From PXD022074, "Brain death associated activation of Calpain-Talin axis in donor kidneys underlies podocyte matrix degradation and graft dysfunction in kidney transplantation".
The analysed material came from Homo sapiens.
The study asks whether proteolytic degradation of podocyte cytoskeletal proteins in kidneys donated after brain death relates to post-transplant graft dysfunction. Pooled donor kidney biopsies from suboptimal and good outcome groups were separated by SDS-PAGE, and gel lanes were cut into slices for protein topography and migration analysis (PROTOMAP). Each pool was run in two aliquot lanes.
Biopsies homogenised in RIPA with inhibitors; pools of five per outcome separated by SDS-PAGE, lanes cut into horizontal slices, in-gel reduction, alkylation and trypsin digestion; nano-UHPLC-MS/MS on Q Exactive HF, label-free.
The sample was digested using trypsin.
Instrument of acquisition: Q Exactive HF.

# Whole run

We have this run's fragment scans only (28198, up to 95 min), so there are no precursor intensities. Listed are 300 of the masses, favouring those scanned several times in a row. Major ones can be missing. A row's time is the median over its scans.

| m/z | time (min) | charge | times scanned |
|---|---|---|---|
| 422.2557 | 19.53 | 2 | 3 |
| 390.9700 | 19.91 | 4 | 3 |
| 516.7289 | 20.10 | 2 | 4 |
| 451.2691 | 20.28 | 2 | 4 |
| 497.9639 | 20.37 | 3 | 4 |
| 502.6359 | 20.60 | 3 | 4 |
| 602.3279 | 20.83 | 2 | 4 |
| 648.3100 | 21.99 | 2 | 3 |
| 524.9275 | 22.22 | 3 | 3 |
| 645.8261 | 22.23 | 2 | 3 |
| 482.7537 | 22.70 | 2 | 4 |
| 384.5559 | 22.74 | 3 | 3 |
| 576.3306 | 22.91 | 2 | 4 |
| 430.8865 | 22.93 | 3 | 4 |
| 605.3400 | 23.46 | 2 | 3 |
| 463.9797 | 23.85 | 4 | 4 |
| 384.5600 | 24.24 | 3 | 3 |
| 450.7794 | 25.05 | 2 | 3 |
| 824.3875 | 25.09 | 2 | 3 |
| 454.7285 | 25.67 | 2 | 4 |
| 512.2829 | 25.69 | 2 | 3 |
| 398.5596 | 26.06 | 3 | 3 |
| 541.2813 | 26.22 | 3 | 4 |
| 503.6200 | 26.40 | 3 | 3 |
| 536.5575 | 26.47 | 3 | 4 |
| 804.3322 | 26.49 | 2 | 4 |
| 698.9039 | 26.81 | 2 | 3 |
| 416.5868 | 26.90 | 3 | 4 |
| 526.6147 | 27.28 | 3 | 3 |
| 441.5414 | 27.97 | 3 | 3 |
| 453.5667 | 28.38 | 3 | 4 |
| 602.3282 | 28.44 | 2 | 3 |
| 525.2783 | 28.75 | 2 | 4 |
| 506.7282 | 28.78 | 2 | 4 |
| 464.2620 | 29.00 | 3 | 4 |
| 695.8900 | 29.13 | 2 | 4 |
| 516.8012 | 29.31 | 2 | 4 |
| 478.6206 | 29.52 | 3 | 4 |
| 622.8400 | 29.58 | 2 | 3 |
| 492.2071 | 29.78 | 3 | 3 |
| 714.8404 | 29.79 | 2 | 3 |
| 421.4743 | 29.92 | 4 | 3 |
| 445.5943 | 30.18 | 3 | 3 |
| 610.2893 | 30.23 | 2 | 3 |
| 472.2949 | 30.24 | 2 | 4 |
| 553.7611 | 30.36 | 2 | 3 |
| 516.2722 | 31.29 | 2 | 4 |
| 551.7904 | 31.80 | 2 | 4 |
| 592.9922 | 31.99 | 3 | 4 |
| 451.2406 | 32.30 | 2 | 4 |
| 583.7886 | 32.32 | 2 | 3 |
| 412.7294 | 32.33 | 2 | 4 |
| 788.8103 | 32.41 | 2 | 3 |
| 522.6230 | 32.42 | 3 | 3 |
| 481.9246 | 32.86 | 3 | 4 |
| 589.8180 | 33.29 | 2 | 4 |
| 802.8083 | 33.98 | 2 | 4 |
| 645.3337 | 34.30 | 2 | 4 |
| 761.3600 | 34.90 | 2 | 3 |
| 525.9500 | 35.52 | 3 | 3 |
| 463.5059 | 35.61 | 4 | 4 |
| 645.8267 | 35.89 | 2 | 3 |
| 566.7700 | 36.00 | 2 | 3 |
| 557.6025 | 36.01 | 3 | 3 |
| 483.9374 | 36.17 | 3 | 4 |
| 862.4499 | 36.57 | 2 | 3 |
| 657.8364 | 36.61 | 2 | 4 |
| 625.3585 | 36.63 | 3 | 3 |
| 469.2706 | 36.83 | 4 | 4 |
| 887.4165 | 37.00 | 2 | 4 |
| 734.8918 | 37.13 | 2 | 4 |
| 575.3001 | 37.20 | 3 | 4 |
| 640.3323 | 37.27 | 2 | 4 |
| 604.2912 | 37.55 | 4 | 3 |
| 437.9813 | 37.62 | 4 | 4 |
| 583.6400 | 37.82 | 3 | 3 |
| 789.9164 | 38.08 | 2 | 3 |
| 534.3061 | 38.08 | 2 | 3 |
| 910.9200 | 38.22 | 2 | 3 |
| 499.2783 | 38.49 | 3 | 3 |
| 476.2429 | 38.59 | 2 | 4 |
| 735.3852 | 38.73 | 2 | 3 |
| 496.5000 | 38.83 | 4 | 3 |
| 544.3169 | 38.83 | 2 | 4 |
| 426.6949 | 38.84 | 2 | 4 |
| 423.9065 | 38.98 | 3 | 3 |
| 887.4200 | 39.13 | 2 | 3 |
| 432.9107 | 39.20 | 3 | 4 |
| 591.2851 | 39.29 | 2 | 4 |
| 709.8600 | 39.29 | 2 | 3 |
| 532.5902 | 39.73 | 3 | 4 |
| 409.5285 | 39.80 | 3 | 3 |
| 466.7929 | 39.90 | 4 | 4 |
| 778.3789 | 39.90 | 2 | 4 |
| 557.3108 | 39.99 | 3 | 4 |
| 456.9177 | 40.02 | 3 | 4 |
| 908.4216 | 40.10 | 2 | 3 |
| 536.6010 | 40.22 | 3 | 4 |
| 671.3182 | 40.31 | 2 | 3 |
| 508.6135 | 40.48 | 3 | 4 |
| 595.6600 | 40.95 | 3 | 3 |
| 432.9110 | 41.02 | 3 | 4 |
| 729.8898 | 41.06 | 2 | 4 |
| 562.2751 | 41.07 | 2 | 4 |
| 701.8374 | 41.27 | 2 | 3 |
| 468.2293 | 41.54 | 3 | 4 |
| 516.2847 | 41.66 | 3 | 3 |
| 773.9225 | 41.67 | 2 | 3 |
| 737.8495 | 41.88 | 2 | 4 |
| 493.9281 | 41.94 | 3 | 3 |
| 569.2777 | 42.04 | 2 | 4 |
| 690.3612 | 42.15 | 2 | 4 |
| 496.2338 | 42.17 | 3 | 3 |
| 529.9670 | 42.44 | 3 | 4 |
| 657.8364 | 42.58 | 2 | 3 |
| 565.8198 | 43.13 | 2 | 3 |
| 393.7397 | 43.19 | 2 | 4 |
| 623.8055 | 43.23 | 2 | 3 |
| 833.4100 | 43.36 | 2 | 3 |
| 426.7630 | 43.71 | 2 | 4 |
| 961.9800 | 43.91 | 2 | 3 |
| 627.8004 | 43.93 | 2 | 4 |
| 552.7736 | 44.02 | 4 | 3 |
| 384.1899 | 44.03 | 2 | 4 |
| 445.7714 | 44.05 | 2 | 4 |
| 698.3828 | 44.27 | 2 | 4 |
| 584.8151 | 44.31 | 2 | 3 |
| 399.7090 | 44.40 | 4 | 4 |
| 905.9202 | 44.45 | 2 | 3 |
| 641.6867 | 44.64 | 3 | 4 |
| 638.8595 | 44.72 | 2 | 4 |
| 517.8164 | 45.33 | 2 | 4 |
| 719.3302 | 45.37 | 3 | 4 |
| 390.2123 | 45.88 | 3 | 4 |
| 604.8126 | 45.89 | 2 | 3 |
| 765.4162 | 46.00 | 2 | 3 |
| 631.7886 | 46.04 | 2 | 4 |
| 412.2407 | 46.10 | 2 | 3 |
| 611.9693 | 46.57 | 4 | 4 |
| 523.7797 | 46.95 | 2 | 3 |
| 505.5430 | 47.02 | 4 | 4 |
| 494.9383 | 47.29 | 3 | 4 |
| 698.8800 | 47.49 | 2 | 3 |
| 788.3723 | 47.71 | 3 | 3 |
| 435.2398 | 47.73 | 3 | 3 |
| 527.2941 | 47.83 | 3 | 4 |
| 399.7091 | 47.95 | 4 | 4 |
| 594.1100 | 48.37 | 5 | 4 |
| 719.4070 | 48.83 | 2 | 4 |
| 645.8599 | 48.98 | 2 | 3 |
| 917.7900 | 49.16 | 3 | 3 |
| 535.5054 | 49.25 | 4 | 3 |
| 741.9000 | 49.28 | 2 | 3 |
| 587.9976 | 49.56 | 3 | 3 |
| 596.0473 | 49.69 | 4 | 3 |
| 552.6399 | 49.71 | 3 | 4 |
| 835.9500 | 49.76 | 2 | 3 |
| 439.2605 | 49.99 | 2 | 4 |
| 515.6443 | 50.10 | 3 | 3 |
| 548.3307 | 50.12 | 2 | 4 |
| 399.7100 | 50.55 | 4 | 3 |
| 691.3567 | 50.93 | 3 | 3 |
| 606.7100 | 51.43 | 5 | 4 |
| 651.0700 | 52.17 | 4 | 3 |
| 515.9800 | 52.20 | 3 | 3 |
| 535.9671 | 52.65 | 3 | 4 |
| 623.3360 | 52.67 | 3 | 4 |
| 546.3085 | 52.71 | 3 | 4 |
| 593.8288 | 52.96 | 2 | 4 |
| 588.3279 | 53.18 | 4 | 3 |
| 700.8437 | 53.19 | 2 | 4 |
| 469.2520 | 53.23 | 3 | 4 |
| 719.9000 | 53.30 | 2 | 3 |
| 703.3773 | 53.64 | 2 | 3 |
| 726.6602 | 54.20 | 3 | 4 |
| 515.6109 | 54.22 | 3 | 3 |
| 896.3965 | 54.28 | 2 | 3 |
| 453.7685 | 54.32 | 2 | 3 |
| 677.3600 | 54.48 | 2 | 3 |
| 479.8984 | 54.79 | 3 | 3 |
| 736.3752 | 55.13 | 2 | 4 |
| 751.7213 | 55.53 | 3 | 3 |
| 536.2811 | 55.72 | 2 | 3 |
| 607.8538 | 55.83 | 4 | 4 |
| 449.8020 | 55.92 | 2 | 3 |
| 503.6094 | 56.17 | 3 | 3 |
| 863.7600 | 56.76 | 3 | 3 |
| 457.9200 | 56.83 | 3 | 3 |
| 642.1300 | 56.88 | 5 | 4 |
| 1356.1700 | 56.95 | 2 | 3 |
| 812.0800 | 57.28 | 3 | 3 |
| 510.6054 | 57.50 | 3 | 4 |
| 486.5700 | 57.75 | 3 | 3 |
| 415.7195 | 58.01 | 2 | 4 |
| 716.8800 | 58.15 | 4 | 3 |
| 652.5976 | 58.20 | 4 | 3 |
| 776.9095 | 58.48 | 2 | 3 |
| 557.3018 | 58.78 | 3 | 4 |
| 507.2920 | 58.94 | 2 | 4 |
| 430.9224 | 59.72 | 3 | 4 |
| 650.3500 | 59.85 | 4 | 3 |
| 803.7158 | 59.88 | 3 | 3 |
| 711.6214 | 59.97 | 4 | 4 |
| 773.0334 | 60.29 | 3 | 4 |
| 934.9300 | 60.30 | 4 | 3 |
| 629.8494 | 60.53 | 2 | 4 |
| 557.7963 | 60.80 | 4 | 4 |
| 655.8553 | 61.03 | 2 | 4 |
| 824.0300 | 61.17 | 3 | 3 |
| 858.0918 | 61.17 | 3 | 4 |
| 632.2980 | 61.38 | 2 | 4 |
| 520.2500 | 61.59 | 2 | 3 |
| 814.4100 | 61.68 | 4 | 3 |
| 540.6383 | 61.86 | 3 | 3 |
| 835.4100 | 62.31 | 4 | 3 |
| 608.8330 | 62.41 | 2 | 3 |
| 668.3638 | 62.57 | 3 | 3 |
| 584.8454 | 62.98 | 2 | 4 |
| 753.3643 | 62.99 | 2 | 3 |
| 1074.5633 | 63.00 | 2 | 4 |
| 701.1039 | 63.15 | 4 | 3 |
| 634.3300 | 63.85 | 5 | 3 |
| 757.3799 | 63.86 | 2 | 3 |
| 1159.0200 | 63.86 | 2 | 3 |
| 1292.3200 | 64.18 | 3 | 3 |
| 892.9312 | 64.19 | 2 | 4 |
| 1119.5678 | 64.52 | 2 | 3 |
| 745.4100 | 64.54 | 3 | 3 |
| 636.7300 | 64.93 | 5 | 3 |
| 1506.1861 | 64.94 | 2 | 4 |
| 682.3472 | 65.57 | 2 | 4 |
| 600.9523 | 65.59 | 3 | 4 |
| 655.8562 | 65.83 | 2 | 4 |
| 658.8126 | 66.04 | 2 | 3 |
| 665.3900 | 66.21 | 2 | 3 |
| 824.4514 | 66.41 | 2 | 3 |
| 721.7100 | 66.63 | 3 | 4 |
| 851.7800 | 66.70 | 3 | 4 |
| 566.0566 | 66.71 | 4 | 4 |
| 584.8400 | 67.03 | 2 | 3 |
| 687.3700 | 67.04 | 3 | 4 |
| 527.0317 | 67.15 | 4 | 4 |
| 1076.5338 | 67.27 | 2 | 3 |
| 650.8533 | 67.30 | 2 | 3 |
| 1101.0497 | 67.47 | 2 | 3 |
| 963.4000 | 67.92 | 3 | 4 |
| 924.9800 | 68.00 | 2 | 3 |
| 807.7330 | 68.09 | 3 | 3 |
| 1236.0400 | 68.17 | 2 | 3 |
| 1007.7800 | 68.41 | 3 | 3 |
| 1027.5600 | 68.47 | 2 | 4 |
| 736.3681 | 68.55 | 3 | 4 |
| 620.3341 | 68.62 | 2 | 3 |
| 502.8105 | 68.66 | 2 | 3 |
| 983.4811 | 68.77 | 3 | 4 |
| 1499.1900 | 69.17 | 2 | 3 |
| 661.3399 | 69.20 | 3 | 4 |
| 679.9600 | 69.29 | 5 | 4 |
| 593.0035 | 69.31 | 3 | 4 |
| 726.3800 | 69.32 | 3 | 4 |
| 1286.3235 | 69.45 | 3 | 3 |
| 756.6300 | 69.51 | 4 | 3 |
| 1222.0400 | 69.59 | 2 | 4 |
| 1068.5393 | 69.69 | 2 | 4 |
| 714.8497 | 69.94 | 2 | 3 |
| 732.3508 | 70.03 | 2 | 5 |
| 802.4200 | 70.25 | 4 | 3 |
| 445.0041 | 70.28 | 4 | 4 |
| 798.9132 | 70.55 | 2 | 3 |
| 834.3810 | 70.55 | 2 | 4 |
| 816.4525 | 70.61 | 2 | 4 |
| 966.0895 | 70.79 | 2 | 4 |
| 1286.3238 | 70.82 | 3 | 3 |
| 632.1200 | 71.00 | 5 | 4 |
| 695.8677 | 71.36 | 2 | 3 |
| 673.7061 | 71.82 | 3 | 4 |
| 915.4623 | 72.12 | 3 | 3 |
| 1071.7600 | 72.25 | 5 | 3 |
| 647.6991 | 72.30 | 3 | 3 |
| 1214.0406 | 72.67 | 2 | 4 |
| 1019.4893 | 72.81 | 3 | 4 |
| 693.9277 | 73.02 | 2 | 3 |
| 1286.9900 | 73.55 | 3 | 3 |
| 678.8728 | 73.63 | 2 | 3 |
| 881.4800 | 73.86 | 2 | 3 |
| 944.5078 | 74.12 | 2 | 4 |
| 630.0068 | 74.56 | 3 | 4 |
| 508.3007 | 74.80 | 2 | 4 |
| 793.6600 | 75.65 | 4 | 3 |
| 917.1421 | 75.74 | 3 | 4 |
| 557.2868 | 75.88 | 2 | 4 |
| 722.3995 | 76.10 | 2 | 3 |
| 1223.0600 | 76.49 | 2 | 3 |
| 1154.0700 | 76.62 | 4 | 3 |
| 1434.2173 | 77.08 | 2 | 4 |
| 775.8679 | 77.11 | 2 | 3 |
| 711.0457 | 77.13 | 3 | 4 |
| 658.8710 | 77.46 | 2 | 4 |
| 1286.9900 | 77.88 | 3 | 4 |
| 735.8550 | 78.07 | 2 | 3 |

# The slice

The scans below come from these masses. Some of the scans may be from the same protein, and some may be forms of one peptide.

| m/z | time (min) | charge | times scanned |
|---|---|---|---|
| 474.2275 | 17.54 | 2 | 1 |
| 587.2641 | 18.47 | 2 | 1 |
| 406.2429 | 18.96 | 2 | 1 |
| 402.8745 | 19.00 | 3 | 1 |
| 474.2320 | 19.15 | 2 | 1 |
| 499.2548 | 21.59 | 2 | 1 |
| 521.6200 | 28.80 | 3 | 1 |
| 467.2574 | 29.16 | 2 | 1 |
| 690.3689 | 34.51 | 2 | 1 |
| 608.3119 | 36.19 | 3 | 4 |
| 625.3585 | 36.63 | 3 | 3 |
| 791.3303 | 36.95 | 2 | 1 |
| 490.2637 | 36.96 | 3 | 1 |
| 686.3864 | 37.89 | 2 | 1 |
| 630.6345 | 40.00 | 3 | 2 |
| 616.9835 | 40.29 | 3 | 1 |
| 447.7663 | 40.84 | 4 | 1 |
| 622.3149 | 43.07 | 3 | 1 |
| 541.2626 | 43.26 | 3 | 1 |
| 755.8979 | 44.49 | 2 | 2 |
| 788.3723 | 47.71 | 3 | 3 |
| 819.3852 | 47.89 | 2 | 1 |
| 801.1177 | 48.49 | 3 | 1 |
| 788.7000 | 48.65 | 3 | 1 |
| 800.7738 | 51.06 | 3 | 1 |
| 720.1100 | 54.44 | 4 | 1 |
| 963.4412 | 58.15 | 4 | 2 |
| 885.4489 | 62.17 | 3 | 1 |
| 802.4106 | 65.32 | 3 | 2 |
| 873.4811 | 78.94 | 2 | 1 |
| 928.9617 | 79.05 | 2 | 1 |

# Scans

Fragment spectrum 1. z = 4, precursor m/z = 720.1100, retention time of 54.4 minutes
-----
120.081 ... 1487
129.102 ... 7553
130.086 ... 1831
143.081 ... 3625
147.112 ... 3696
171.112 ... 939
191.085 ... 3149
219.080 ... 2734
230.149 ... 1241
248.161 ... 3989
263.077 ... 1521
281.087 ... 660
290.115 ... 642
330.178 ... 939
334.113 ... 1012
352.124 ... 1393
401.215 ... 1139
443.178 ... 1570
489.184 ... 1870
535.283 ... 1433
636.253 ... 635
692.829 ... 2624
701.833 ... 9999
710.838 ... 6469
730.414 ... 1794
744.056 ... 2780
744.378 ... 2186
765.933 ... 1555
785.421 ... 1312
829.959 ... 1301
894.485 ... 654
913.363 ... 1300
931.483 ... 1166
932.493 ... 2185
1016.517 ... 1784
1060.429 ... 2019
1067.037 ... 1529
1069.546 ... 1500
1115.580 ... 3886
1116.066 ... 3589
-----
Assignment: SMASGGGVPTDEEQATGLEREIMLAAKK selected as M+1
Certainty: 90%
Protein: Cytochrome c oxidase subunit 5B, mitochondrial (COX5B, P10606)
Matched peaks:
147.112: y1
730.414: y13++
765.933: y14++
829.959: y15++
894.485: y16++
1016.517: y18++
1067.037: y19++
1115.580: y20++
744.056: y20+++
219.080: b2
290.115: b3
129.102: y1-H2O
130.086: y1-NH3
191.085: a2
443.178: int PTDE

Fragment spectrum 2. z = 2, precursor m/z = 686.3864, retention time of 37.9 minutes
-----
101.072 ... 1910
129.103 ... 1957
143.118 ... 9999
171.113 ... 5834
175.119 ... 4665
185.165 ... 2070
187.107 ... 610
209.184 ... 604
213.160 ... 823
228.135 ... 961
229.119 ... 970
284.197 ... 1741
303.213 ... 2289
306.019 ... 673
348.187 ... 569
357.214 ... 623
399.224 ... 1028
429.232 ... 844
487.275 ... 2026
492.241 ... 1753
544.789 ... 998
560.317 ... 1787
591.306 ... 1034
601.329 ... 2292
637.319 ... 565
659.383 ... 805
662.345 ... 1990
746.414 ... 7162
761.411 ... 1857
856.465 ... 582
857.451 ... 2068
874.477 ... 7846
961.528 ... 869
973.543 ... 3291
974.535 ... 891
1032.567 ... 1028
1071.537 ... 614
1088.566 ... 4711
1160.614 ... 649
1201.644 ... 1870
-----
Assignment: GILDVQSVQEKR
Certainty: 99%
Protein: Small VCP/p97-interacting protein (SVIP, Q8NHG7)
Matched peaks:
175.119: y1
303.213: y2
560.317: y4
659.383: y5
746.414: y6
874.477: y7
973.543: y8
487.275: y8++
1088.566: y9
544.789: y9++
1201.644: y10
601.329: y10++
171.113: b2
284.197: b3
399.224: b4
856.465: y7-H2O
857.451: y7-NH3
429.232: y7-NH3++
1071.537: y9-NH3
143.118: a2
187.107: int SV
228.135: int VQ
229.119: int LD
101.072: immonium Q

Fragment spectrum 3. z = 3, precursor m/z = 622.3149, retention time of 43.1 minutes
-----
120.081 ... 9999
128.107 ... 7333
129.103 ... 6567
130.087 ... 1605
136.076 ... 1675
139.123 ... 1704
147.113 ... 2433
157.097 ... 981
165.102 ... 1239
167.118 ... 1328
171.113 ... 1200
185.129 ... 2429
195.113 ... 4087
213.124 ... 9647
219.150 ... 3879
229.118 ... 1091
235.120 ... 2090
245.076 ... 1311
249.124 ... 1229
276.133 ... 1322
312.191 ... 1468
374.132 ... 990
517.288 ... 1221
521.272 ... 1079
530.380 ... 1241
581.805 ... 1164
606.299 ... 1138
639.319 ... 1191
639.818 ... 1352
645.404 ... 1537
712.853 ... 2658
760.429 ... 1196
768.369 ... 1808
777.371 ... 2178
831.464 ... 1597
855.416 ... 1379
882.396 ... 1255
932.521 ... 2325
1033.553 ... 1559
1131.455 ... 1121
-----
Assignment: (+42.01)-LGVEFDETTADDRKVK
Certainty: 90%
Protein: Fatty acid-binding protein, heart (FABP3, P05413)
Matched peaks:
147.113: y1
530.380: y4
645.404: y5
760.429: y6
831.464: y7
932.521: y8
1033.553: y9
517.288: y9++
581.805: y10++
639.319: y11++
712.853: y12++
777.371: y13++
855.416: y15++
213.124: b2
312.191: b3
129.103: y1-H2O
130.087: y1-NH3
768.369: y13-H2O++
195.113: b2-H2O
128.107: a1
185.129: a2
157.097: int GV
229.118: int VE
245.076: int DE
120.081: immonium F
639.818: y11++ iso1

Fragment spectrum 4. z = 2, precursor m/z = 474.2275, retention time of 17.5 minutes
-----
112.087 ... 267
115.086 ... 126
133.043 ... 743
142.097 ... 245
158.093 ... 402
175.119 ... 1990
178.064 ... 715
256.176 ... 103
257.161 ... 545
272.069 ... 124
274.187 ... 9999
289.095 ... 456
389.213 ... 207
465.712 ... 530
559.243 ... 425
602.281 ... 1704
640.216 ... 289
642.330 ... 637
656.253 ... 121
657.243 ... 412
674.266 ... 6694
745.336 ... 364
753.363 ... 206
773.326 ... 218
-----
Assignment: C(+57.02)QNRDVR
Certainty: 98%
Protein: Lysozyme C (LYZ, P61626)
Matched peaks:
175.119: y1
274.187: y2
389.213: y3
289.095: b2
559.243: b4
674.266: b5
773.326: b6
158.093: y1-NH3
256.176: y2-H2O
257.161: y2-NH3
642.330: y5-NH3
272.069: b2-NH3
656.253: b5-H2O
657.243: b5-NH3
133.043: a1
745.336: a6
465.712: prec-NH3++
112.087: immonium R-NH3

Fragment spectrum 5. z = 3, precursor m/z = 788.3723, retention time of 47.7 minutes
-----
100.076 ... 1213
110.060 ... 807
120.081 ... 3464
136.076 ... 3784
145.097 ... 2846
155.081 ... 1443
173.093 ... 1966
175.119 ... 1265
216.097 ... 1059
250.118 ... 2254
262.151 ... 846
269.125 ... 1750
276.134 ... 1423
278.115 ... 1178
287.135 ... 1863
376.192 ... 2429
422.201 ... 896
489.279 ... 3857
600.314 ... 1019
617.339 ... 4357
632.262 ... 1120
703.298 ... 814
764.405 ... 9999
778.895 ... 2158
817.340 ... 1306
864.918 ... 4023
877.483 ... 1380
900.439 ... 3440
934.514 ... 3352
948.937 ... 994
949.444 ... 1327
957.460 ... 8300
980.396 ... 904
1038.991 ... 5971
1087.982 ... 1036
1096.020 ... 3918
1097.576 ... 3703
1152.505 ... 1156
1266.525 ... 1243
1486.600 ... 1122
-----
Assignment: ATNYNAGDRSTDYGIFQINSR
Certainty: 99%
Protein: Lysozyme C (LYZ, P61626)
Matched peaks:
175.119: y1
262.151: y2
376.192: y3
489.279: y4
617.339: y5
764.405: y6
877.483: y7
934.514: y8
1097.576: y9
778.895: y13++
864.918: y15++
900.439: y16++
957.460: y17++
1038.991: y18++
1096.020: y19++
173.093: b2
287.135: b3
1266.525: b12
600.314: y5-NH3
948.937: y17-NH3++
155.081: b2-H2O
269.125: b3-H2O
145.097: a2
216.097: int TN
250.118: int NY-CO
276.134: int FQ
278.115: int NY
120.081: immonium F
136.076: immonium Y
949.444: y17-NH3++ iso1

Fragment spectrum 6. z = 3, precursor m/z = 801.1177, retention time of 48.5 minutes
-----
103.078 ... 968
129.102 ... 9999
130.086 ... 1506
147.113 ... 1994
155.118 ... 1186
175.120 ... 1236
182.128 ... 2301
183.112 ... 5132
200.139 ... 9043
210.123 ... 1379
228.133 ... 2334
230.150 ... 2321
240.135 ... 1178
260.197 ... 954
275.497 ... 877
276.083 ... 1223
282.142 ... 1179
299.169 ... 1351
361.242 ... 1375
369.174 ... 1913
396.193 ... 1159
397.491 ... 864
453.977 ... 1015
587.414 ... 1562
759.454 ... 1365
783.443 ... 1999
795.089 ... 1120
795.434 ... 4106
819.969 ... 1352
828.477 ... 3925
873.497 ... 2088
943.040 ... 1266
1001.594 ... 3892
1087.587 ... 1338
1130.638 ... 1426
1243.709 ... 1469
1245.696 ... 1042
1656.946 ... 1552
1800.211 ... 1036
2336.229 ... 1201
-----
Assignment: QVASMTKPTTIIEKNGDILTLK
Certainty: 99%
Protein: Fatty acid-binding protein, heart (FABP3, P05413)
Matched peaks:
147.113: y1
260.197: y2
361.242: y3
587.414: y5
759.454: y7
873.497: y8
1001.594: y9
1130.638: y10
1243.709: y11
828.477: y15++
943.040: y17++
1087.587: y20++
228.133: b2
299.169: b3
129.102: y1-H2O
130.086: y1-NH3
819.969: y15-NH3++
210.123: b2-H2O
282.142: b3-NH3
369.174: b4-NH3
200.139: a2
795.434: prec-NH3+++
230.150: int TK

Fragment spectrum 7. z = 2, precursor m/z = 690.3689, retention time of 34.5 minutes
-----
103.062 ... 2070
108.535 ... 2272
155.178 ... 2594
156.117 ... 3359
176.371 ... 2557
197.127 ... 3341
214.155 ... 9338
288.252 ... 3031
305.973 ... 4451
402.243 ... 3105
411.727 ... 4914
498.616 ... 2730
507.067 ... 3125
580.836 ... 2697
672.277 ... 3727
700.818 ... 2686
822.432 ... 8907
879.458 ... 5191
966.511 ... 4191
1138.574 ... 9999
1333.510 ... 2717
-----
Assignment: QIATSGPPPEGGLR
Certainty: 90%
Protein: Small VCP/p97-interacting protein (SVIP, Q8NHG7)
Matched peaks:
402.243: y4
822.432: y8
411.727: y8++
879.458: y9
966.511: y10
1138.574: y12
214.155: a2

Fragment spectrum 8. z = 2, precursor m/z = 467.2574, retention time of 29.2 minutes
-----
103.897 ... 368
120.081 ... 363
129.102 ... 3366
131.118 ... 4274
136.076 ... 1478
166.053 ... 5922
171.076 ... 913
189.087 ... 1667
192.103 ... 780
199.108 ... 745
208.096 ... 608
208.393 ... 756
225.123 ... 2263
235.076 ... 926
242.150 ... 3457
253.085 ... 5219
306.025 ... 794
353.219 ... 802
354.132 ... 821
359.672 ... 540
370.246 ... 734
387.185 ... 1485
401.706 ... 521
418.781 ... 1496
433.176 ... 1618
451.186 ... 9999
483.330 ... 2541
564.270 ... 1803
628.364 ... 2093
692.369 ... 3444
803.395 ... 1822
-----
Assignment: LQKLPTSM(+15.99)
Certainty: 99%
Protein: COX assembly mitochondrial protein homolog (CMC1, Q7Z7K0)
Matched peaks:
166.053: y1
253.085: y2
354.132: y3
451.186: y4
564.270: y5
692.369: y6
242.150: b2
370.246: b3
483.330: b4
189.087: y2-CH4SO
235.076: y2-H2O
387.185: y4-CH4SO
433.176: y4-H2O
628.364: y6-CH4SO
803.395: y7-NH3
401.706: y7-H2O++
225.123: b2-NH3
353.219: b3-NH3
199.108: int PT

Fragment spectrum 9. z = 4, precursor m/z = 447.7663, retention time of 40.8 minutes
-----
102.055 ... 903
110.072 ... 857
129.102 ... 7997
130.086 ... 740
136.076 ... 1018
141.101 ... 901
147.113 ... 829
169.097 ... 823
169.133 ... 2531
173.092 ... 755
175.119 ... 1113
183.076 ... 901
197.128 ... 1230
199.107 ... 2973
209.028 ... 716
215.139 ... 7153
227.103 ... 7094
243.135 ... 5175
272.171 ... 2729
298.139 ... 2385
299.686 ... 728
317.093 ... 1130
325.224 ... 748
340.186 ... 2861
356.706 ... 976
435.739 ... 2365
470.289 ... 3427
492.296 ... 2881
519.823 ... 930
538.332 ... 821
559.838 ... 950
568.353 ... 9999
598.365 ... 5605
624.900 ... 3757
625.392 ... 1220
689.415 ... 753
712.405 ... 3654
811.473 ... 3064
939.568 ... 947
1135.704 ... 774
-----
Assignment: LEAPELPVKVNPTKPR
Certainty: 99%
Protein: Selenoprotein H (SELENOH, Q8IZQ5)
Matched peaks:
175.119: y1
272.171: y2
598.365: y5
299.686: y5++
712.405: y6
356.706: y6++
811.473: y7
939.568: y8
470.289: y8++
519.823: y9++
1135.704: y10
568.353: y10++
624.900: y11++
689.415: y12++
492.296: y13+++
243.135: b2
559.838: y10-NH3++
215.139: a2
141.101: int AP-CO
169.097: int AP
169.133: int PV-CO
197.128: int PV
199.107: int PT
227.103: int PE
298.139: int EAP
325.224: int PVK
340.186: int PEL
538.332: int PVKVN
102.055: immonium E

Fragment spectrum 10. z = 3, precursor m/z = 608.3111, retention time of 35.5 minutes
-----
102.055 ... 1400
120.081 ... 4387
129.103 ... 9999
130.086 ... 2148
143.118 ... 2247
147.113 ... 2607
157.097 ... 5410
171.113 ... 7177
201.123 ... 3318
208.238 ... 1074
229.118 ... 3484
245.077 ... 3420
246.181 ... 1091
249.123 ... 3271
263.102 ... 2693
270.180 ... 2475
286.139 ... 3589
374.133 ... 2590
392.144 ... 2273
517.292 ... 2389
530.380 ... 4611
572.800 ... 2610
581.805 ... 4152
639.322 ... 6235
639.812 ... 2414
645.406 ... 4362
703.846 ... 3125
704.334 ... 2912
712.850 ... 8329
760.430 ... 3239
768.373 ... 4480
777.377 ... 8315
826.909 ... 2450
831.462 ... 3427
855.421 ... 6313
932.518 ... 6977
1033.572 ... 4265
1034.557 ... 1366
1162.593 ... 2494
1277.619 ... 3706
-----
Against scan 3, this peptide measures about 42.01 Da lighter. Recurring here: that scan's y8, y9, y9++, y10++, y11++, y12++, y13++ and y15++. Shifted by that mass: scan 3's b2 to 171.113, b3 to 270.180.
Assignment: LGVEFDETTADDRKVK
Certainty: 99%
Protein: Fatty acid-binding protein, heart (FABP3, P05413)
Matched peaks:
147.113: y1
246.181: y2
530.380: y4
645.406: y5
760.430: y6
831.462: y7
932.518: y8
1033.572: y9
517.292: y9++
1162.593: y10
581.805: y10++
1277.619: y11
639.322: y11++
712.850: y12++
777.377: y13++
826.909: y14++
855.421: y15++
171.113: b2
270.180: b3
129.103: y1-H2O
130.086: y1-NH3
572.800: y10-H2O++
703.846: y12-H2O++
704.334: y12-NH3++
768.373: y13-H2O++
143.118: a2
157.097: int GV
201.123: int VE-CO
229.118: int VE
245.077: int DE
263.102: int FD
286.139: int GVE
374.133: int EFD-H2O
392.144: int EFD
102.055: immonium E
120.081: immonium F

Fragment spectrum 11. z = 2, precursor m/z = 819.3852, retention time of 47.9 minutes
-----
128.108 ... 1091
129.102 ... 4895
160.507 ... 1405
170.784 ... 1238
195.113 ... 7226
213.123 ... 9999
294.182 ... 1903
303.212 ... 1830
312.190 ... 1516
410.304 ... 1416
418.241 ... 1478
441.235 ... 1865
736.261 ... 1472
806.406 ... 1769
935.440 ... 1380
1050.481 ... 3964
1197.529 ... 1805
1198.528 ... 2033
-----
Compared with scan 3, the neutral mass is about 227.17 Da lighter. Recurring here: scan 3's b2 and b3. Moved by the same mass: scan 3's y4 to 303.212 (y2 here), y5 to 418.241 (y3 here).
Assignment: (+42.01)-LGVEFDETTADDRK
Certainty: 85%
Close rivals: other [15%]
Protein: Fatty acid-binding protein, heart (FABP3, P05413)
Matched peaks:
303.212: y2
418.241: y3
806.406: y7
935.440: y8
1050.481: y9
1197.529: y10
213.123: b2
312.190: b3
441.235: b4
129.102: y1-H2O
195.113: b2-H2O
294.182: b3-H2O
128.108: a1
1198.528: y10 iso1

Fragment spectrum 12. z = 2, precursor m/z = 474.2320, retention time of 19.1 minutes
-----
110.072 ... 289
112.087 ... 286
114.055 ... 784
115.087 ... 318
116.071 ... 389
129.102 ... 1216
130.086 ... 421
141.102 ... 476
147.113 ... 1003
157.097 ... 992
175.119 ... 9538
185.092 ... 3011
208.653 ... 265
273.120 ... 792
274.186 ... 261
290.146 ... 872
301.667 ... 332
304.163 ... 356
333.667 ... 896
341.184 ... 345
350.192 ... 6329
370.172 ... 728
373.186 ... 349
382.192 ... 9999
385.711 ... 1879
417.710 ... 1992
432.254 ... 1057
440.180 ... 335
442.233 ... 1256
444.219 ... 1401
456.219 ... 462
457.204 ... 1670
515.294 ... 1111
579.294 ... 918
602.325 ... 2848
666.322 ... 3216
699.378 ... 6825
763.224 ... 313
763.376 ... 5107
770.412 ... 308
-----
Assignment: (+42.01)-AAPSM(+15.99)KER
Certainty: 90%
Protein: Cytochrome c oxidase assembly factor 6 homolog (COA6, Q5JTJ3)
Matched peaks:
175.119: y1
304.163: y2
432.254: y3
579.294: y4
290.146: y4++
666.322: y5
333.667: y5++
763.376: y6
382.192: y6++
417.710: y7++
114.055: b1
185.092: b2
515.294: y4-CH4SO
602.325: y5-CH4SO
301.667: y5-CH4SO++
699.378: y6-CH4SO
350.192: y6-CH4SO++
373.186: y6-H2O++
770.412: y7-CH4SO
385.711: y7-CH4SO++
157.097: a2
442.233: prec-CH4SO++
112.087: immonium R-NH3

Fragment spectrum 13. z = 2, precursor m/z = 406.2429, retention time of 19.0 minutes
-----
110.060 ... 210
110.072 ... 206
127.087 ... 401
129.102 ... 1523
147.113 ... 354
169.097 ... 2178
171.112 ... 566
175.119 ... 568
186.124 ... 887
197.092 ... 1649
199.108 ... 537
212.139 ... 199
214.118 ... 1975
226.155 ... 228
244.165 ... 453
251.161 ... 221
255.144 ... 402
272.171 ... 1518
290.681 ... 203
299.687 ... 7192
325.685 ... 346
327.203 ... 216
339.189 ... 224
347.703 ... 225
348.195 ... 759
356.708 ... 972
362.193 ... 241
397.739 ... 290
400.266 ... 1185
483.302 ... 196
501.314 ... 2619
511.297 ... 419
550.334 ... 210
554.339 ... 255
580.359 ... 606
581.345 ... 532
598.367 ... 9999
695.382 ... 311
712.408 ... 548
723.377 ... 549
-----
Compared with scan 9, the neutral mass is about 976.56 Da lighter. Recurring here: that scan's y1, y2, y5, y5++, y6 and y6++.
Assignment: VNPTKPR
Certainty: 99%
Protein: Selenoprotein H (SELENOH, Q8IZQ5)
Matched peaks:
175.119: y1
272.171: y2
400.266: y3
501.314: y4
251.161: y4++
598.367: y5
299.687: y5++
712.408: y6
356.708: y6++
214.118: b2
255.144: y2-NH3
483.302: y4-H2O
580.359: y5-H2O
581.345: y5-NH3
290.681: y5-H2O++
695.382: y6-NH3
347.703: y6-H2O++
348.195: y6-NH3++
197.092: b2-NH3
186.124: a2
171.112: int PT-CO
199.108: int PT
226.155: int KP
327.203: int PTK

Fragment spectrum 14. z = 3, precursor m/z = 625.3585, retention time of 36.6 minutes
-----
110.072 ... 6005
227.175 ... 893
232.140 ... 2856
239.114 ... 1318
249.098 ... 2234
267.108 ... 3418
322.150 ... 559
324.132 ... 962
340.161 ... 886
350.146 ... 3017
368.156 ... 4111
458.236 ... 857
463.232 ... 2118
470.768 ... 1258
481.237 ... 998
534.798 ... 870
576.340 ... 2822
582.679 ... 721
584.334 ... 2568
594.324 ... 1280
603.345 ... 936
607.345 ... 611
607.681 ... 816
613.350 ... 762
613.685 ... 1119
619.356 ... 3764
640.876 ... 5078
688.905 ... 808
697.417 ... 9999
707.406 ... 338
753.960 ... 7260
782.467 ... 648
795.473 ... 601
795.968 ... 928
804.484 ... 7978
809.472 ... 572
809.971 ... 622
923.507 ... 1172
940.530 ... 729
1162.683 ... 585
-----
Assignment: (+42.01)-SHTILLVQPTKRPEGR
Certainty: 99%
Protein: Enhancer of rudimentary homolog (ERH, P84090)
Matched peaks:
232.140: y2
458.236: y4
940.530: y8
470.768: y8++
534.798: y9++
584.334: y10++
640.876: y11++
697.417: y12++
753.960: y13++
804.484: y14++
267.108: b2
368.156: b3
481.237: b4
594.324: b5
707.406: b6
923.507: y8-NH3
688.905: y12-NH3++
795.473: y14-H2O++
795.968: y14-NH3++
249.098: b2-H2O
350.146: b3-H2O
463.232: b4-H2O
239.114: a2
340.161: a3
619.356: prec-H2O+++
227.175: int IL
110.072: immonium H

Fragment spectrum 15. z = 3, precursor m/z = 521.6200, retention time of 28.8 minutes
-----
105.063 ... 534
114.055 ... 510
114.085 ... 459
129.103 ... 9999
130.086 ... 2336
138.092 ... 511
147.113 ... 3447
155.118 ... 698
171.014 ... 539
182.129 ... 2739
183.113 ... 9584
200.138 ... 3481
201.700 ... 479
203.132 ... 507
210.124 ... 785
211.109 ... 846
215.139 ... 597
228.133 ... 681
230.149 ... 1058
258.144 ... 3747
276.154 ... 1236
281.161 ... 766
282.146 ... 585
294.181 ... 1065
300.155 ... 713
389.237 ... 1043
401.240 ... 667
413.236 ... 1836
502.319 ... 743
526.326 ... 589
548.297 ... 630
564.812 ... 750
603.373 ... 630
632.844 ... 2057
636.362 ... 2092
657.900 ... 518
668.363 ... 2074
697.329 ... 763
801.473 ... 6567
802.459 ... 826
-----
Assignment: QVASM(+15.99)TKPTTIIEK
Certainty: 99%
Protein: Fatty acid-binding protein, heart (FABP3, P05413)
Matched peaks:
147.113: y1
276.154: y2
389.237: y3
502.319: y4
603.373: y5
801.473: y7
401.240: y7++
632.844: y11++
668.363: y12++
228.133: b2
129.103: y1-H2O
130.086: y1-NH3
258.144: y2-H2O
636.362: y12-CH4SO++
210.124: b2-H2O
211.109: b2-NH3
281.161: b3-H2O
282.146: b3-NH3
200.138: a2
215.139: int TI
230.149: int TK
300.155: int PTT
413.236: int PTTI
526.326: int PTTII

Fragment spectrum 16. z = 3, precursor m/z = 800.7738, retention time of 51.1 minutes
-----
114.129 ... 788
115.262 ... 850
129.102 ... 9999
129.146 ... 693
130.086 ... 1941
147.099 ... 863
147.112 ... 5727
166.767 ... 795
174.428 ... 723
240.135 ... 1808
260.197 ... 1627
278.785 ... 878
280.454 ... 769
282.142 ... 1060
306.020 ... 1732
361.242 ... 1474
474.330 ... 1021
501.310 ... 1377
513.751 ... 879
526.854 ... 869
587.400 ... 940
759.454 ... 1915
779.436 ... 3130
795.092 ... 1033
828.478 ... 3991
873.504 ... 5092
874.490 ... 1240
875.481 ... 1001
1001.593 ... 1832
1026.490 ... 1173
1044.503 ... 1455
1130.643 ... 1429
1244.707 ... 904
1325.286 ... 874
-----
Against scan 6, the neutral mass is about 1.03 Da lighter. Recurring here: that scan's y1, y2, y3, y7, y8, y9, y10 and y15++.
Assignment: (-17.03)-QVASM(+15.99)TKPTTIIEKNGDILTLK
Certainty: 99%
Protein: Fatty acid-binding protein, heart (FABP3, P05413)
Matched peaks:
147.112: y1
260.197: y2
361.242: y3
474.330: y4
759.454: y7
873.504: y8
1001.593: y9
501.310: y9++
1130.643: y10
828.478: y15++
282.142: b3
1044.503: b10
129.102: y1-H2O
130.086: y1-NH3
1026.490: b10-H2O
513.751: b10-H2O++
779.436: prec-CH4SO+++
795.092: prec-NH3+++

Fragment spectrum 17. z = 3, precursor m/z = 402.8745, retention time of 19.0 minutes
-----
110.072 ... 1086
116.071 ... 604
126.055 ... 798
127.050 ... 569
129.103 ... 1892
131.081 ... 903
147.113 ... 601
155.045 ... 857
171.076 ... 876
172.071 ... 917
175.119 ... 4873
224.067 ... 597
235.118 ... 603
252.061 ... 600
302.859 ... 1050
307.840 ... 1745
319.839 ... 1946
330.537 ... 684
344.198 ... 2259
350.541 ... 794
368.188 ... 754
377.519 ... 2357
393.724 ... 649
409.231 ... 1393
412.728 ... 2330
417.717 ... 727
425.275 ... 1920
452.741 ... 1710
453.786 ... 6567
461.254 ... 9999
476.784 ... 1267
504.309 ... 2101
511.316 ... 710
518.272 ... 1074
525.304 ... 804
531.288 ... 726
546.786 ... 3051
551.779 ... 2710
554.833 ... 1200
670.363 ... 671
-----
Assignment: NGNPHRENLR
Certainty: 99%
Protein: Angiogenin (ANG, P03950)
Matched peaks:
175.119: y1
531.288: y4
344.198: y5++
412.728: y6++
461.254: y7++
307.840: y7+++
518.272: y8++
546.786: y9++
172.071: b2
670.363: y5-NH3
452.741: y7-NH3++
155.045: b2-NH3
235.118: int PH
110.072: immonium H

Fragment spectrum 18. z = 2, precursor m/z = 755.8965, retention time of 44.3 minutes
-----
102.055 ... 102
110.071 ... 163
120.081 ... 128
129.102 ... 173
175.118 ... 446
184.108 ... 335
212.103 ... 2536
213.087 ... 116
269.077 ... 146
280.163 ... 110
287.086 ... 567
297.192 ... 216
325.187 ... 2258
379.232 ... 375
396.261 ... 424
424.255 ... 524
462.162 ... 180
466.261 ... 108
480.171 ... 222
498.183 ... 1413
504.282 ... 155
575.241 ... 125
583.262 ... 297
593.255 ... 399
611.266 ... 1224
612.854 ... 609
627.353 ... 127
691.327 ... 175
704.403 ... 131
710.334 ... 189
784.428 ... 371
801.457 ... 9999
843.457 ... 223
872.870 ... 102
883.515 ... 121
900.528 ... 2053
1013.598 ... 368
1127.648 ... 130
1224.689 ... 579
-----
Assignment: (+42.01)-EDPNLVPSISNKR
Certainty: 85%
Close rivals: other [15%]
Protein: Cytochrome c oxidase subunit 5B, mitochondrial (COX5B, P10606)
Matched peaks:
175.118: y1
504.282: y4
704.403: y6
801.457: y7
900.528: y8
1013.598: y9
1127.648: y10
612.854: y11++
287.086: b2
498.183: b4
611.266: b5
710.334: b6
784.428: y7-NH3
269.077: b2-H2O
480.171: b4-H2O
593.255: b5-H2O
184.108: int PN-CO
212.103: int PN
213.087: int DP
325.187: int PNL
424.255: int PNLV
102.055: immonium E

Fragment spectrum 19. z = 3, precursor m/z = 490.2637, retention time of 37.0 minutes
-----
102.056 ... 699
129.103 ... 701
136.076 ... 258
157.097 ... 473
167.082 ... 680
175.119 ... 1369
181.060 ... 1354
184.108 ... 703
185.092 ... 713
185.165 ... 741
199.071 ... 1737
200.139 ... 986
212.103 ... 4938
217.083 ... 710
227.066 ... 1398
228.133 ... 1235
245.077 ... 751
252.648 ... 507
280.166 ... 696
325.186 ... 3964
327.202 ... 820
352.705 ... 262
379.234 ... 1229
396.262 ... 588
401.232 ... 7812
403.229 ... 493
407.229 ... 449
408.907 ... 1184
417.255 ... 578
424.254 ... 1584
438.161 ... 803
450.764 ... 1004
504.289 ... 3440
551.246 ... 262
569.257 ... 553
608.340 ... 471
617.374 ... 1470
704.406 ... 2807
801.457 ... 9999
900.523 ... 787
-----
Compared with scan 18, the neutral mass is about 42.01 Da lighter. The peaks in common include scan 18's y1, y4, y6, y7 and y8. Shifted by that mass: scan 18's b2 to 245.077, b5 to 569.257.
Assignment: EDPNLVPSISNKR
Certainty: 99%
Protein: Cytochrome c oxidase subunit 5B, mitochondrial (COX5B, P10606)
Matched peaks:
175.119: y1
417.255: y3
504.289: y4
252.648: y4++
617.374: y5
704.406: y6
352.705: y6++
801.457: y7
401.232: y7++
900.523: y8
450.764: y8++
408.907: y11+++
245.077: b2
569.257: b5
227.066: b2-H2O
438.161: b4-H2O
551.246: b5-H2O
102.056: a1
217.083: a2
157.097: int PS-CO
167.082: int PS-H2O
184.108: int PN-CO
185.092: int PS
200.139: int NL-CO
212.103: int PN
228.133: int NL
325.186: int PNL
327.202: int NLV
424.254: int PNLV
608.340: int PNLVPS

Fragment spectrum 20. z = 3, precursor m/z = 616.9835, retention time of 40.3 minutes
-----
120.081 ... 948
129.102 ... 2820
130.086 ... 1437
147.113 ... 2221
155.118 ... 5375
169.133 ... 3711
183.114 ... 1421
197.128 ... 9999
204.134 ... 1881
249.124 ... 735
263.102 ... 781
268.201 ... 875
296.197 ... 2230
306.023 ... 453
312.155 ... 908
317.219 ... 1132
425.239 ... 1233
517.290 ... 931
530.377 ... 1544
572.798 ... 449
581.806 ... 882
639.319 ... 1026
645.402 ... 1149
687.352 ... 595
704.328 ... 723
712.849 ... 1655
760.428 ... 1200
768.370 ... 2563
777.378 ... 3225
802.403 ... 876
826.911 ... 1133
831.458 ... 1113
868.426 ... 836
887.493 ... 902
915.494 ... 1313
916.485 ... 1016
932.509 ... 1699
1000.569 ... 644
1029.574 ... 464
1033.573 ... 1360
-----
Compared with scan 10, this peptide measures about 26.02 Da heavier. Shared peaks include that scan's y8, y9, y9++, y10++, y11++, y12++, y13++ and y14++. Moved by the same mass: that scan's b2 to 197.128, b3 to 296.197.
Assignment: (+26.02)-LGVEFDETTADDRKVK
Certainty: 80%
Close rivals: other [20%]
Protein: Fatty acid-binding protein, heart (FABP3, P05413), if the peptide is right
Matched peaks:
147.113: y1
530.377: y4
645.402: y5
760.428: y6
831.458: y7
932.509: y8
1033.573: y9
517.290: y9++
581.806: y10++
639.319: y11++
712.849: y12++
777.378: y13++
826.911: y14++
197.128: b2
296.197: b3
425.239: b4
129.102: y1-H2O
130.086: y1-NH3
915.494: y8-NH3
572.798: y10-H2O++
704.328: y12-NH3++
768.370: y13-H2O++
169.133: a2
268.201: a3
263.102: int FD
120.081: immonium F

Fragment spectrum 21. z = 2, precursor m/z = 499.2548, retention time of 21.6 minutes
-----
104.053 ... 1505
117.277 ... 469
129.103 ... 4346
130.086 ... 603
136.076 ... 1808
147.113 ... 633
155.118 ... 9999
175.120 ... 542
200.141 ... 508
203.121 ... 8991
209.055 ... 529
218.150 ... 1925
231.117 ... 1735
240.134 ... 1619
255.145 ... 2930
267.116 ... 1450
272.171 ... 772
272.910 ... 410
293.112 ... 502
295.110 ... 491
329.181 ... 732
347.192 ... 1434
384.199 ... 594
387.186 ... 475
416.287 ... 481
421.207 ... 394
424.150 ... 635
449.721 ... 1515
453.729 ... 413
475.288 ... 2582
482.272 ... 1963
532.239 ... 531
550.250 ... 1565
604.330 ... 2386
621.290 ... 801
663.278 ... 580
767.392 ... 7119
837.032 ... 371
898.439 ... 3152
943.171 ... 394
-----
Assignment: VMYEKEAK
Certainty: 99%
Protein: Tubulin-specific chaperone A (TBCA, O75347)
Matched peaks:
147.113: y1
218.150: y2
347.192: y3
475.288: y4
604.330: y5
767.392: y6
384.199: y6++
898.439: y7
449.721: y7++
231.117: b2
129.103: y1-H2O
130.086: y1-NH3
200.141: y2-H2O
329.181: y3-H2O
203.121: a2
267.116: int MY-CO
293.112: int YE
295.110: int MY
387.186: int EKE
421.207: int YEK
550.250: int YEKE
104.053: immonium M
136.076: immonium Y

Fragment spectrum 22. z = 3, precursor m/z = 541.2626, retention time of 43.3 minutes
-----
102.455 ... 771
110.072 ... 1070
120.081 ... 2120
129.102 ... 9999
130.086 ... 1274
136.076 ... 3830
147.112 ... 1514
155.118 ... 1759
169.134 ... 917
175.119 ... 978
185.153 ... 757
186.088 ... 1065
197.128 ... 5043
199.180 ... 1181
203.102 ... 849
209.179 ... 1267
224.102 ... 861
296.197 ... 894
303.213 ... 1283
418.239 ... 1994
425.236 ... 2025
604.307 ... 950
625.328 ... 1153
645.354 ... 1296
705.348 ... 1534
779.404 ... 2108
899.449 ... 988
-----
Compared with scan 11, this peptide measures about 15.99 Da lighter. Shared peaks include scan 11's y2 and y3. Moved by the same mass: that scan's b2 to 197.128, b3 to 296.197, b4 to 425.236.
Assignment: (+26.02)-LGVEFDETTADDRK
Certainty: 85%
Close rivals: other [15%]
Protein: Fatty acid-binding protein, heart (FABP3, P05413)
Matched peaks:
147.112: y1
303.213: y2
418.239: y3
604.307: y5
705.348: y6
197.128: b2
296.197: b3
425.236: b4
129.102: y1-H2O
130.086: y1-NH3
169.134: a2
120.081: immonium F

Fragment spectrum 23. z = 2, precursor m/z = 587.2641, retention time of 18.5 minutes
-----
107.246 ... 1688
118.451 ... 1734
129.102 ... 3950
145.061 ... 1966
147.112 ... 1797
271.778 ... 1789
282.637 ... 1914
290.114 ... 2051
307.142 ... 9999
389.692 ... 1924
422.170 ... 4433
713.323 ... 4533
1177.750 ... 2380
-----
Assignment: GSNTTYKDC(+57.02)K
Certainty: 99%
Protein: Mth938 domain-containing protein (AAMDC, Q9H7C9)
Matched peaks:
147.112: y1
307.142: y2
422.170: y3
713.323: y5
145.061: b2
129.102: y1-H2O
290.114: y2-NH3

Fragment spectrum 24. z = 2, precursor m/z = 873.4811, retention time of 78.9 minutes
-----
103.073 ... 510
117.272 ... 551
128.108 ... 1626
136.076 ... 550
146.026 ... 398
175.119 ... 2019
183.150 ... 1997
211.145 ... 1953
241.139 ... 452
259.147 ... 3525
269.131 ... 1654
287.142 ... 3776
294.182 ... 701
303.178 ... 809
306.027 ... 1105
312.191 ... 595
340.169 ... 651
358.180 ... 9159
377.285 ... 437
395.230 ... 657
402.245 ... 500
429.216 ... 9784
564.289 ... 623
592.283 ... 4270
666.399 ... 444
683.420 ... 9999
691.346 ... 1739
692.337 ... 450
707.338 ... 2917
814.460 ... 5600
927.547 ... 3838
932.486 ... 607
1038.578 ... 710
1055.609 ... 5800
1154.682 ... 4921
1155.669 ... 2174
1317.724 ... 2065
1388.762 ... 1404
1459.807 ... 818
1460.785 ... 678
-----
Assignment: (+26.02)-LM(+15.99)AAYVQLMPALVQR
Certainty: 90%
Protein: Mitochondrial import inner membrane translocase subunit Tim10 B (TIMM10B, Q9Y5J6)
Matched peaks:
175.119: y1
303.178: y2
402.245: y3
683.420: y6
814.460: y7
927.547: y8
1055.609: y9
1154.682: y10
1317.724: y11
1388.762: y12
1459.807: y13
287.142: b2
358.180: b3
429.216: b4
592.283: b5
691.346: b6
932.486: b8
666.399: y6-NH3
1038.578: y9-NH3
269.131: b2-H2O
294.182: b3-CH4SO
340.169: b3-H2O
259.147: a2
564.289: a5
136.076: immonium Y

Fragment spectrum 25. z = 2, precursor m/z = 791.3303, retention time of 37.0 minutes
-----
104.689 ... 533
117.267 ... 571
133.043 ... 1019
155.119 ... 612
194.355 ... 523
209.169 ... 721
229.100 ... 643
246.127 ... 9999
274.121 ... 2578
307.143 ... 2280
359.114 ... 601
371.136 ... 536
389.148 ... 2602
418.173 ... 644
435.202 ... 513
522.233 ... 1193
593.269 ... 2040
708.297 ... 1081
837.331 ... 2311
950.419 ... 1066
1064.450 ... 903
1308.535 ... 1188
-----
Assignment: C(+57.02)LDENLEDASQC(+57.02)K
Certainty: 99%
Protein: Cytochrome c oxidase assembly factor 6 homolog (COA6, Q5JTJ3)
Matched peaks:
307.143: y2
435.202: y3
522.233: y4
593.269: y5
708.297: y6
950.419: y8
1308.535: y11
274.121: b2
389.148: b3
418.173: y3-NH3
371.136: b3-H2O
133.043: a1
246.127: a2

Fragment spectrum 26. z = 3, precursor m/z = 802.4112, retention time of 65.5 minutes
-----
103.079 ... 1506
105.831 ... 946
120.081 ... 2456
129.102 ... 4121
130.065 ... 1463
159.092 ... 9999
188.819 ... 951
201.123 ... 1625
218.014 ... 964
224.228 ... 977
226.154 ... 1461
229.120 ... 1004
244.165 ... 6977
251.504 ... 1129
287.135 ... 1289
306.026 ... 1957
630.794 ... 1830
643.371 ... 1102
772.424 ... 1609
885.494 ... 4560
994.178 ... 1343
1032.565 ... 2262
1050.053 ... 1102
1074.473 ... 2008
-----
Assignment: VESEKC(+57.02)NNLWLFLETGQLPK
Certainty: 90%
Protein: Transmembrane protein 141 (TMEM141, Q96I45)
Matched peaks:
244.165: y2
643.371: y6
772.424: y7
885.494: y8
1032.565: y9
229.120: b2
1074.473: b9
630.794: b10++
129.102: y1-H2O
226.154: y2-H2O
201.123: a2
287.135: int TGQ
120.081: immonium F
159.092: immonium W

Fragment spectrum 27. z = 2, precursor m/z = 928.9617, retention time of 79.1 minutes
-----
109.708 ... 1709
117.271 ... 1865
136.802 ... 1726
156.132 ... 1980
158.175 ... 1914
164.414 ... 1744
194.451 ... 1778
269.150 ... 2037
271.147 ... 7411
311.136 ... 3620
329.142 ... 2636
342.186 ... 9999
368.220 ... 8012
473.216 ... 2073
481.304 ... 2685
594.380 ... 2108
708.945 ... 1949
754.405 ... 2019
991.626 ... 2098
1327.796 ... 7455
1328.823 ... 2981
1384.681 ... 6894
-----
Assignment: (+26.02)-MLAMPIDLDTLSPEER
Certainty: 40%
Close rivals: other [60%]
Protein: Large ribosomal subunit protein mL55 (MRPL55, Q7Z7F7), if the peptide is right
Matched peaks:
1384.681: y12
271.147: b2
342.186: b3
473.216: b4

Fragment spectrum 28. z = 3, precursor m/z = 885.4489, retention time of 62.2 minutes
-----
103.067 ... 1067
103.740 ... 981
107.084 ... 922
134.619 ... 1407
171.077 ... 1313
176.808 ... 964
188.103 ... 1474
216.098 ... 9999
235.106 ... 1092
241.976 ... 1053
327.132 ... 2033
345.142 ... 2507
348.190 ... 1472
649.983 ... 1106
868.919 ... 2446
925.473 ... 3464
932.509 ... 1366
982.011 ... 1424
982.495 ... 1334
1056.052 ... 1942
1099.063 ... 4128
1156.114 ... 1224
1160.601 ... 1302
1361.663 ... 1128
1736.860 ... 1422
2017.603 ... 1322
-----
Assignment: NTEISFILGQEFDEVTADDRKVK
Certainty: 90%
Protein: Fatty acid-binding protein, adipocyte (FABP4, P15090)
Matched peaks:
932.509: y8
1736.860: y15
868.919: y15++
925.473: y16++
982.011: y17++
1099.063: y19++
216.098: b2
345.142: b3
327.132: b3-H2O
1361.663: b12-H2O
188.103: a2
348.190: int ISF

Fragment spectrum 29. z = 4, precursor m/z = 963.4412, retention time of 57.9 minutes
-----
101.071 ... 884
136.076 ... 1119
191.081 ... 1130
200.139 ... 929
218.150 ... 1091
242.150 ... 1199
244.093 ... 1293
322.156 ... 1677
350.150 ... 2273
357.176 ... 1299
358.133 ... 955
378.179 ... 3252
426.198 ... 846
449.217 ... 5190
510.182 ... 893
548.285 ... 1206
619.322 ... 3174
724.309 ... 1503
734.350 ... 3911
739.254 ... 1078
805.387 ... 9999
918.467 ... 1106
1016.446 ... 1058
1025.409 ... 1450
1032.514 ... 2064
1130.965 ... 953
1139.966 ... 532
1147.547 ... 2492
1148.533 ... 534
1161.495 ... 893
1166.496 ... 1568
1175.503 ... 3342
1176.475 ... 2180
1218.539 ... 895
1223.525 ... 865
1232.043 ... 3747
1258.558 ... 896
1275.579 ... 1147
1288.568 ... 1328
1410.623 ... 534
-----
Assignment: YWC(+57.02)NDGKTPGAVNAC(+57.02)HLSC(+57.02)SALLQDNIADAVAC(+57.02)AK
Certainty: 99%
Protein: Lysozyme C (LYZ, P61626)
Matched peaks:
218.150: y2
378.179: y3
449.217: y4
548.285: y5
619.322: y6
734.350: y7
805.387: y8
918.467: y9
1032.514: y10
1147.547: y11
1275.579: y12
350.150: b2
510.182: b3
739.254: b5
1025.409: b8
1016.446: b18++
1139.966: b20++
1175.503: b21++
1232.043: b22++
1288.568: b23++
200.139: y2-H2O
1258.558: y12-NH3
1161.495: b10-H2O
1130.965: b20-H2O++
1166.496: b21-H2O++
1223.525: b22-NH3++
322.156: a2
242.150: int LQ
244.093: int QD
357.176: int LQD
358.133: int QDN
101.071: immonium Q
136.076: immonium Y

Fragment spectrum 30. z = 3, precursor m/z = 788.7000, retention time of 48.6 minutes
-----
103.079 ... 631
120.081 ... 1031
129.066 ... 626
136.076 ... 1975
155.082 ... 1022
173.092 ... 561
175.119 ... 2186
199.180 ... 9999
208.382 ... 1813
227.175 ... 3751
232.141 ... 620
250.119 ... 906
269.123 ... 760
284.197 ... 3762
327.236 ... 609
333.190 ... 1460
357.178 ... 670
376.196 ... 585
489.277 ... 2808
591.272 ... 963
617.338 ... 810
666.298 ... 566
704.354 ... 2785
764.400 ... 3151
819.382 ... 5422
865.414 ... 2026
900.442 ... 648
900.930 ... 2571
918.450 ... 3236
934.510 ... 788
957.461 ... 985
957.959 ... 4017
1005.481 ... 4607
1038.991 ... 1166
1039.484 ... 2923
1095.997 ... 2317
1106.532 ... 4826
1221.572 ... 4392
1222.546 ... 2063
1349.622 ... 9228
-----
Assignment: ATNYN(+0.98)AGDRSTDYGIFQINSR
Certainty: 30%
Close rivals: other [70%]
Protein: Lysozyme C (LYZ, P61626), if the peptide is right
Matched peaks:
175.119: y1
376.196: y3
489.277: y4
617.338: y5
764.400: y6
934.510: y8
900.442: y16++
957.959: y17++
1039.484: y18++
173.092: b2
155.082: b2-H2O
269.123: b3-H2O
120.081: immonium F
136.076: immonium Y

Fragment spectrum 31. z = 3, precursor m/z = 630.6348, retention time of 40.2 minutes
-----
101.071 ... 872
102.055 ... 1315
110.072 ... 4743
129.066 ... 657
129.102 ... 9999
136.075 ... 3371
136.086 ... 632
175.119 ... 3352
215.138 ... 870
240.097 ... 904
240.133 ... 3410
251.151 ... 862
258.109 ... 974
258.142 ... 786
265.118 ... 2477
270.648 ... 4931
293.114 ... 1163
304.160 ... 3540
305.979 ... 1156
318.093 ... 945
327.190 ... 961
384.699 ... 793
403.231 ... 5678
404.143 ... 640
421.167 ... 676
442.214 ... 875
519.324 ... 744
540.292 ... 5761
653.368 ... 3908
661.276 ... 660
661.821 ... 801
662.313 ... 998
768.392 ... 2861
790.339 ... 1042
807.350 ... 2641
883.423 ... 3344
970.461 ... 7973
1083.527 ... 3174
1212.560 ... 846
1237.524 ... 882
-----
Assignment: KEYEQELSDDLHVER
Certainty: 99%
Protein: Large ribosomal subunit protein mL55 (MRPL55, Q7Z7F7)
Matched peaks:
175.119: y1
304.160: y2
403.231: y3
540.292: y4
270.648: y4++
653.368: y5
327.190: y5++
768.392: y6
384.699: y6++
883.423: y7
442.214: y7++
970.461: y8
1083.527: y9
258.142: b2
807.350: b6
1237.524: b10
661.821: y11-H2O++
662.313: y11-NH3++
240.133: b2-H2O
661.276: b5-NH3
790.339: b6-NH3
240.097: int EQ-H2O
251.151: int LH
258.109: int EQ
265.118: int EY-CO
293.114: int EY
318.093: int SDD
421.167: int YEQ
101.071: immonium Q
102.055: immonium E
110.072: immonium H
136.075: immonium Y

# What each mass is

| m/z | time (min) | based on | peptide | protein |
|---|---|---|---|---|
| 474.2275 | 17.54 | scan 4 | C(+57.02)QNRDVR | LYZ |
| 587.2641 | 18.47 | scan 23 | GSNTTYKDC(+57.02)K | AAMDC |
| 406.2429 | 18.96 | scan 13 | VNPTKPR | SELENOH |
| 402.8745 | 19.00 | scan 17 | NGNPHRENLR | ANG |
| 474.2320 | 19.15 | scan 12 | (+42.01)-AAPSM(+15.99)KER | COA6 |
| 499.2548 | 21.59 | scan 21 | VMYEKEAK | TBCA |
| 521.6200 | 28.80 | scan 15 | QVASM(+15.99)TKPTTIIEK | FABP3 |
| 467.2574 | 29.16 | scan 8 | LQKLPTSM(+15.99) | CMC1 |
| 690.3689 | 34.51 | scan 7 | QIATSGPPPEGGLR | SVIP |
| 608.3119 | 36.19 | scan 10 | LGVEFDETTADDRKVK | FABP3 |
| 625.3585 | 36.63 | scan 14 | (+42.01)-SHTILLVQPTKRPEGR | ERH |
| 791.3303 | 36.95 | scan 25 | C(+57.02)LDENLEDASQC(+57.02)K | COA6 |
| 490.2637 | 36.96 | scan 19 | EDPNLVPSISNKR | COX5B |
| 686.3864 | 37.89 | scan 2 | GILDVQSVQEKR | SVIP |
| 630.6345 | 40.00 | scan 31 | KEYEQELSDDLHVER | MRPL55 |
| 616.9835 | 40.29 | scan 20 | (+26.02)-LGVEFDETTADDRKVK (uncertain) | FABP3, if the peptide is right |
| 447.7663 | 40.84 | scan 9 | LEAPELPVKVNPTKPR | SELENOH |
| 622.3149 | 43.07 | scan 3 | (+42.01)-LGVEFDETTADDRKVK | FABP3 |
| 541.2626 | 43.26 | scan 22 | (+26.02)-LGVEFDETTADDRK | FABP3 |
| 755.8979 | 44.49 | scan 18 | (+42.01)-EDPNLVPSISNKR | COX5B |
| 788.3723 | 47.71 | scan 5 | ATNYNAGDRSTDYGIFQINSR | LYZ |
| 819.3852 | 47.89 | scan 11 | (+42.01)-LGVEFDETTADDRK | FABP3 |
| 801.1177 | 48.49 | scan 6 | QVASMTKPTTIIEKNGDILTLK | FABP3 |
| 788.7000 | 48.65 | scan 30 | ATNYN(+0.98)AGDRSTDYGIFQINSR (only a guess) | LYZ, if the peptide is right |
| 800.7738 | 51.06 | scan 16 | (-17.03)-QVASM(+15.99)TKPTTIIEKNGDILTLK | FABP3 |
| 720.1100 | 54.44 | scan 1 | SMASGGGVPTDEEQATGLEREIMLAAKK selected as M+1 | COX5B |
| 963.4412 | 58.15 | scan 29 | YWC(+57.02)NDGKTPGAVNAC(+57.02)HLSC(+57.02)SALLQDNIADAVAC(+57.02)AK | LYZ |
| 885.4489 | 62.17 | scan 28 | NTEISFILGQEFDEVTADDRKVK | FABP4 |
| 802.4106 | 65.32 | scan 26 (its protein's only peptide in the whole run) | VESEKC(+57.02)NNLWLFLETGQLPK | TMEM141 (rests on one peptide) |
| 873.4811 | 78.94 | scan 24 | (+26.02)-LM(+15.99)AAYVQLMPALVQR | TIMM10B |
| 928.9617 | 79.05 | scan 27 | (+26.02)-MLAMPIDLDTLSPEER (only a guess) | MRPL55, if the peptide is right |

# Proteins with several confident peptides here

- Scans 1, 18 and 19: 2 peptides of Cytochrome c oxidase subunit 5B, mitochondrial (COX5B, P10606). These scans cover residues 30-57 and 75-87 of its 129 residues.
- Scans 2 and 7: 2 peptides of Small VCP/p97-interacting protein (SVIP, Q8NHG7). These scans cover residues 40-51 and 60-73 of its 77 residues.
- Scans 3, 6, 10, 11, 15, 16 and 22: 4 peptides of Fatty acid-binding protein, heart (FABP3, P05413). These scans cover residues 32-53 and 67-82 of its 133 residues. Scan 20 may belong here too.
- Scans 4, 5 and 29: 3 peptides of Lysozyme C (LYZ, P61626). These scans cover residues 60-115 and 134-140 of its 148 residues. Scan 30 may belong here too.
- Scans 9 and 13: 2 peptides of Selenoprotein H (SELENOH, Q8IZQ5). These scans cover residues 60-75 of its 122 residues.
- Scans 12 and 25: 2 peptides of Cytochrome c oxidase assembly factor 6 homolog (COA6, Q5JTJ3). These scans cover residues 48-55 and 68-80 of its 125 residues.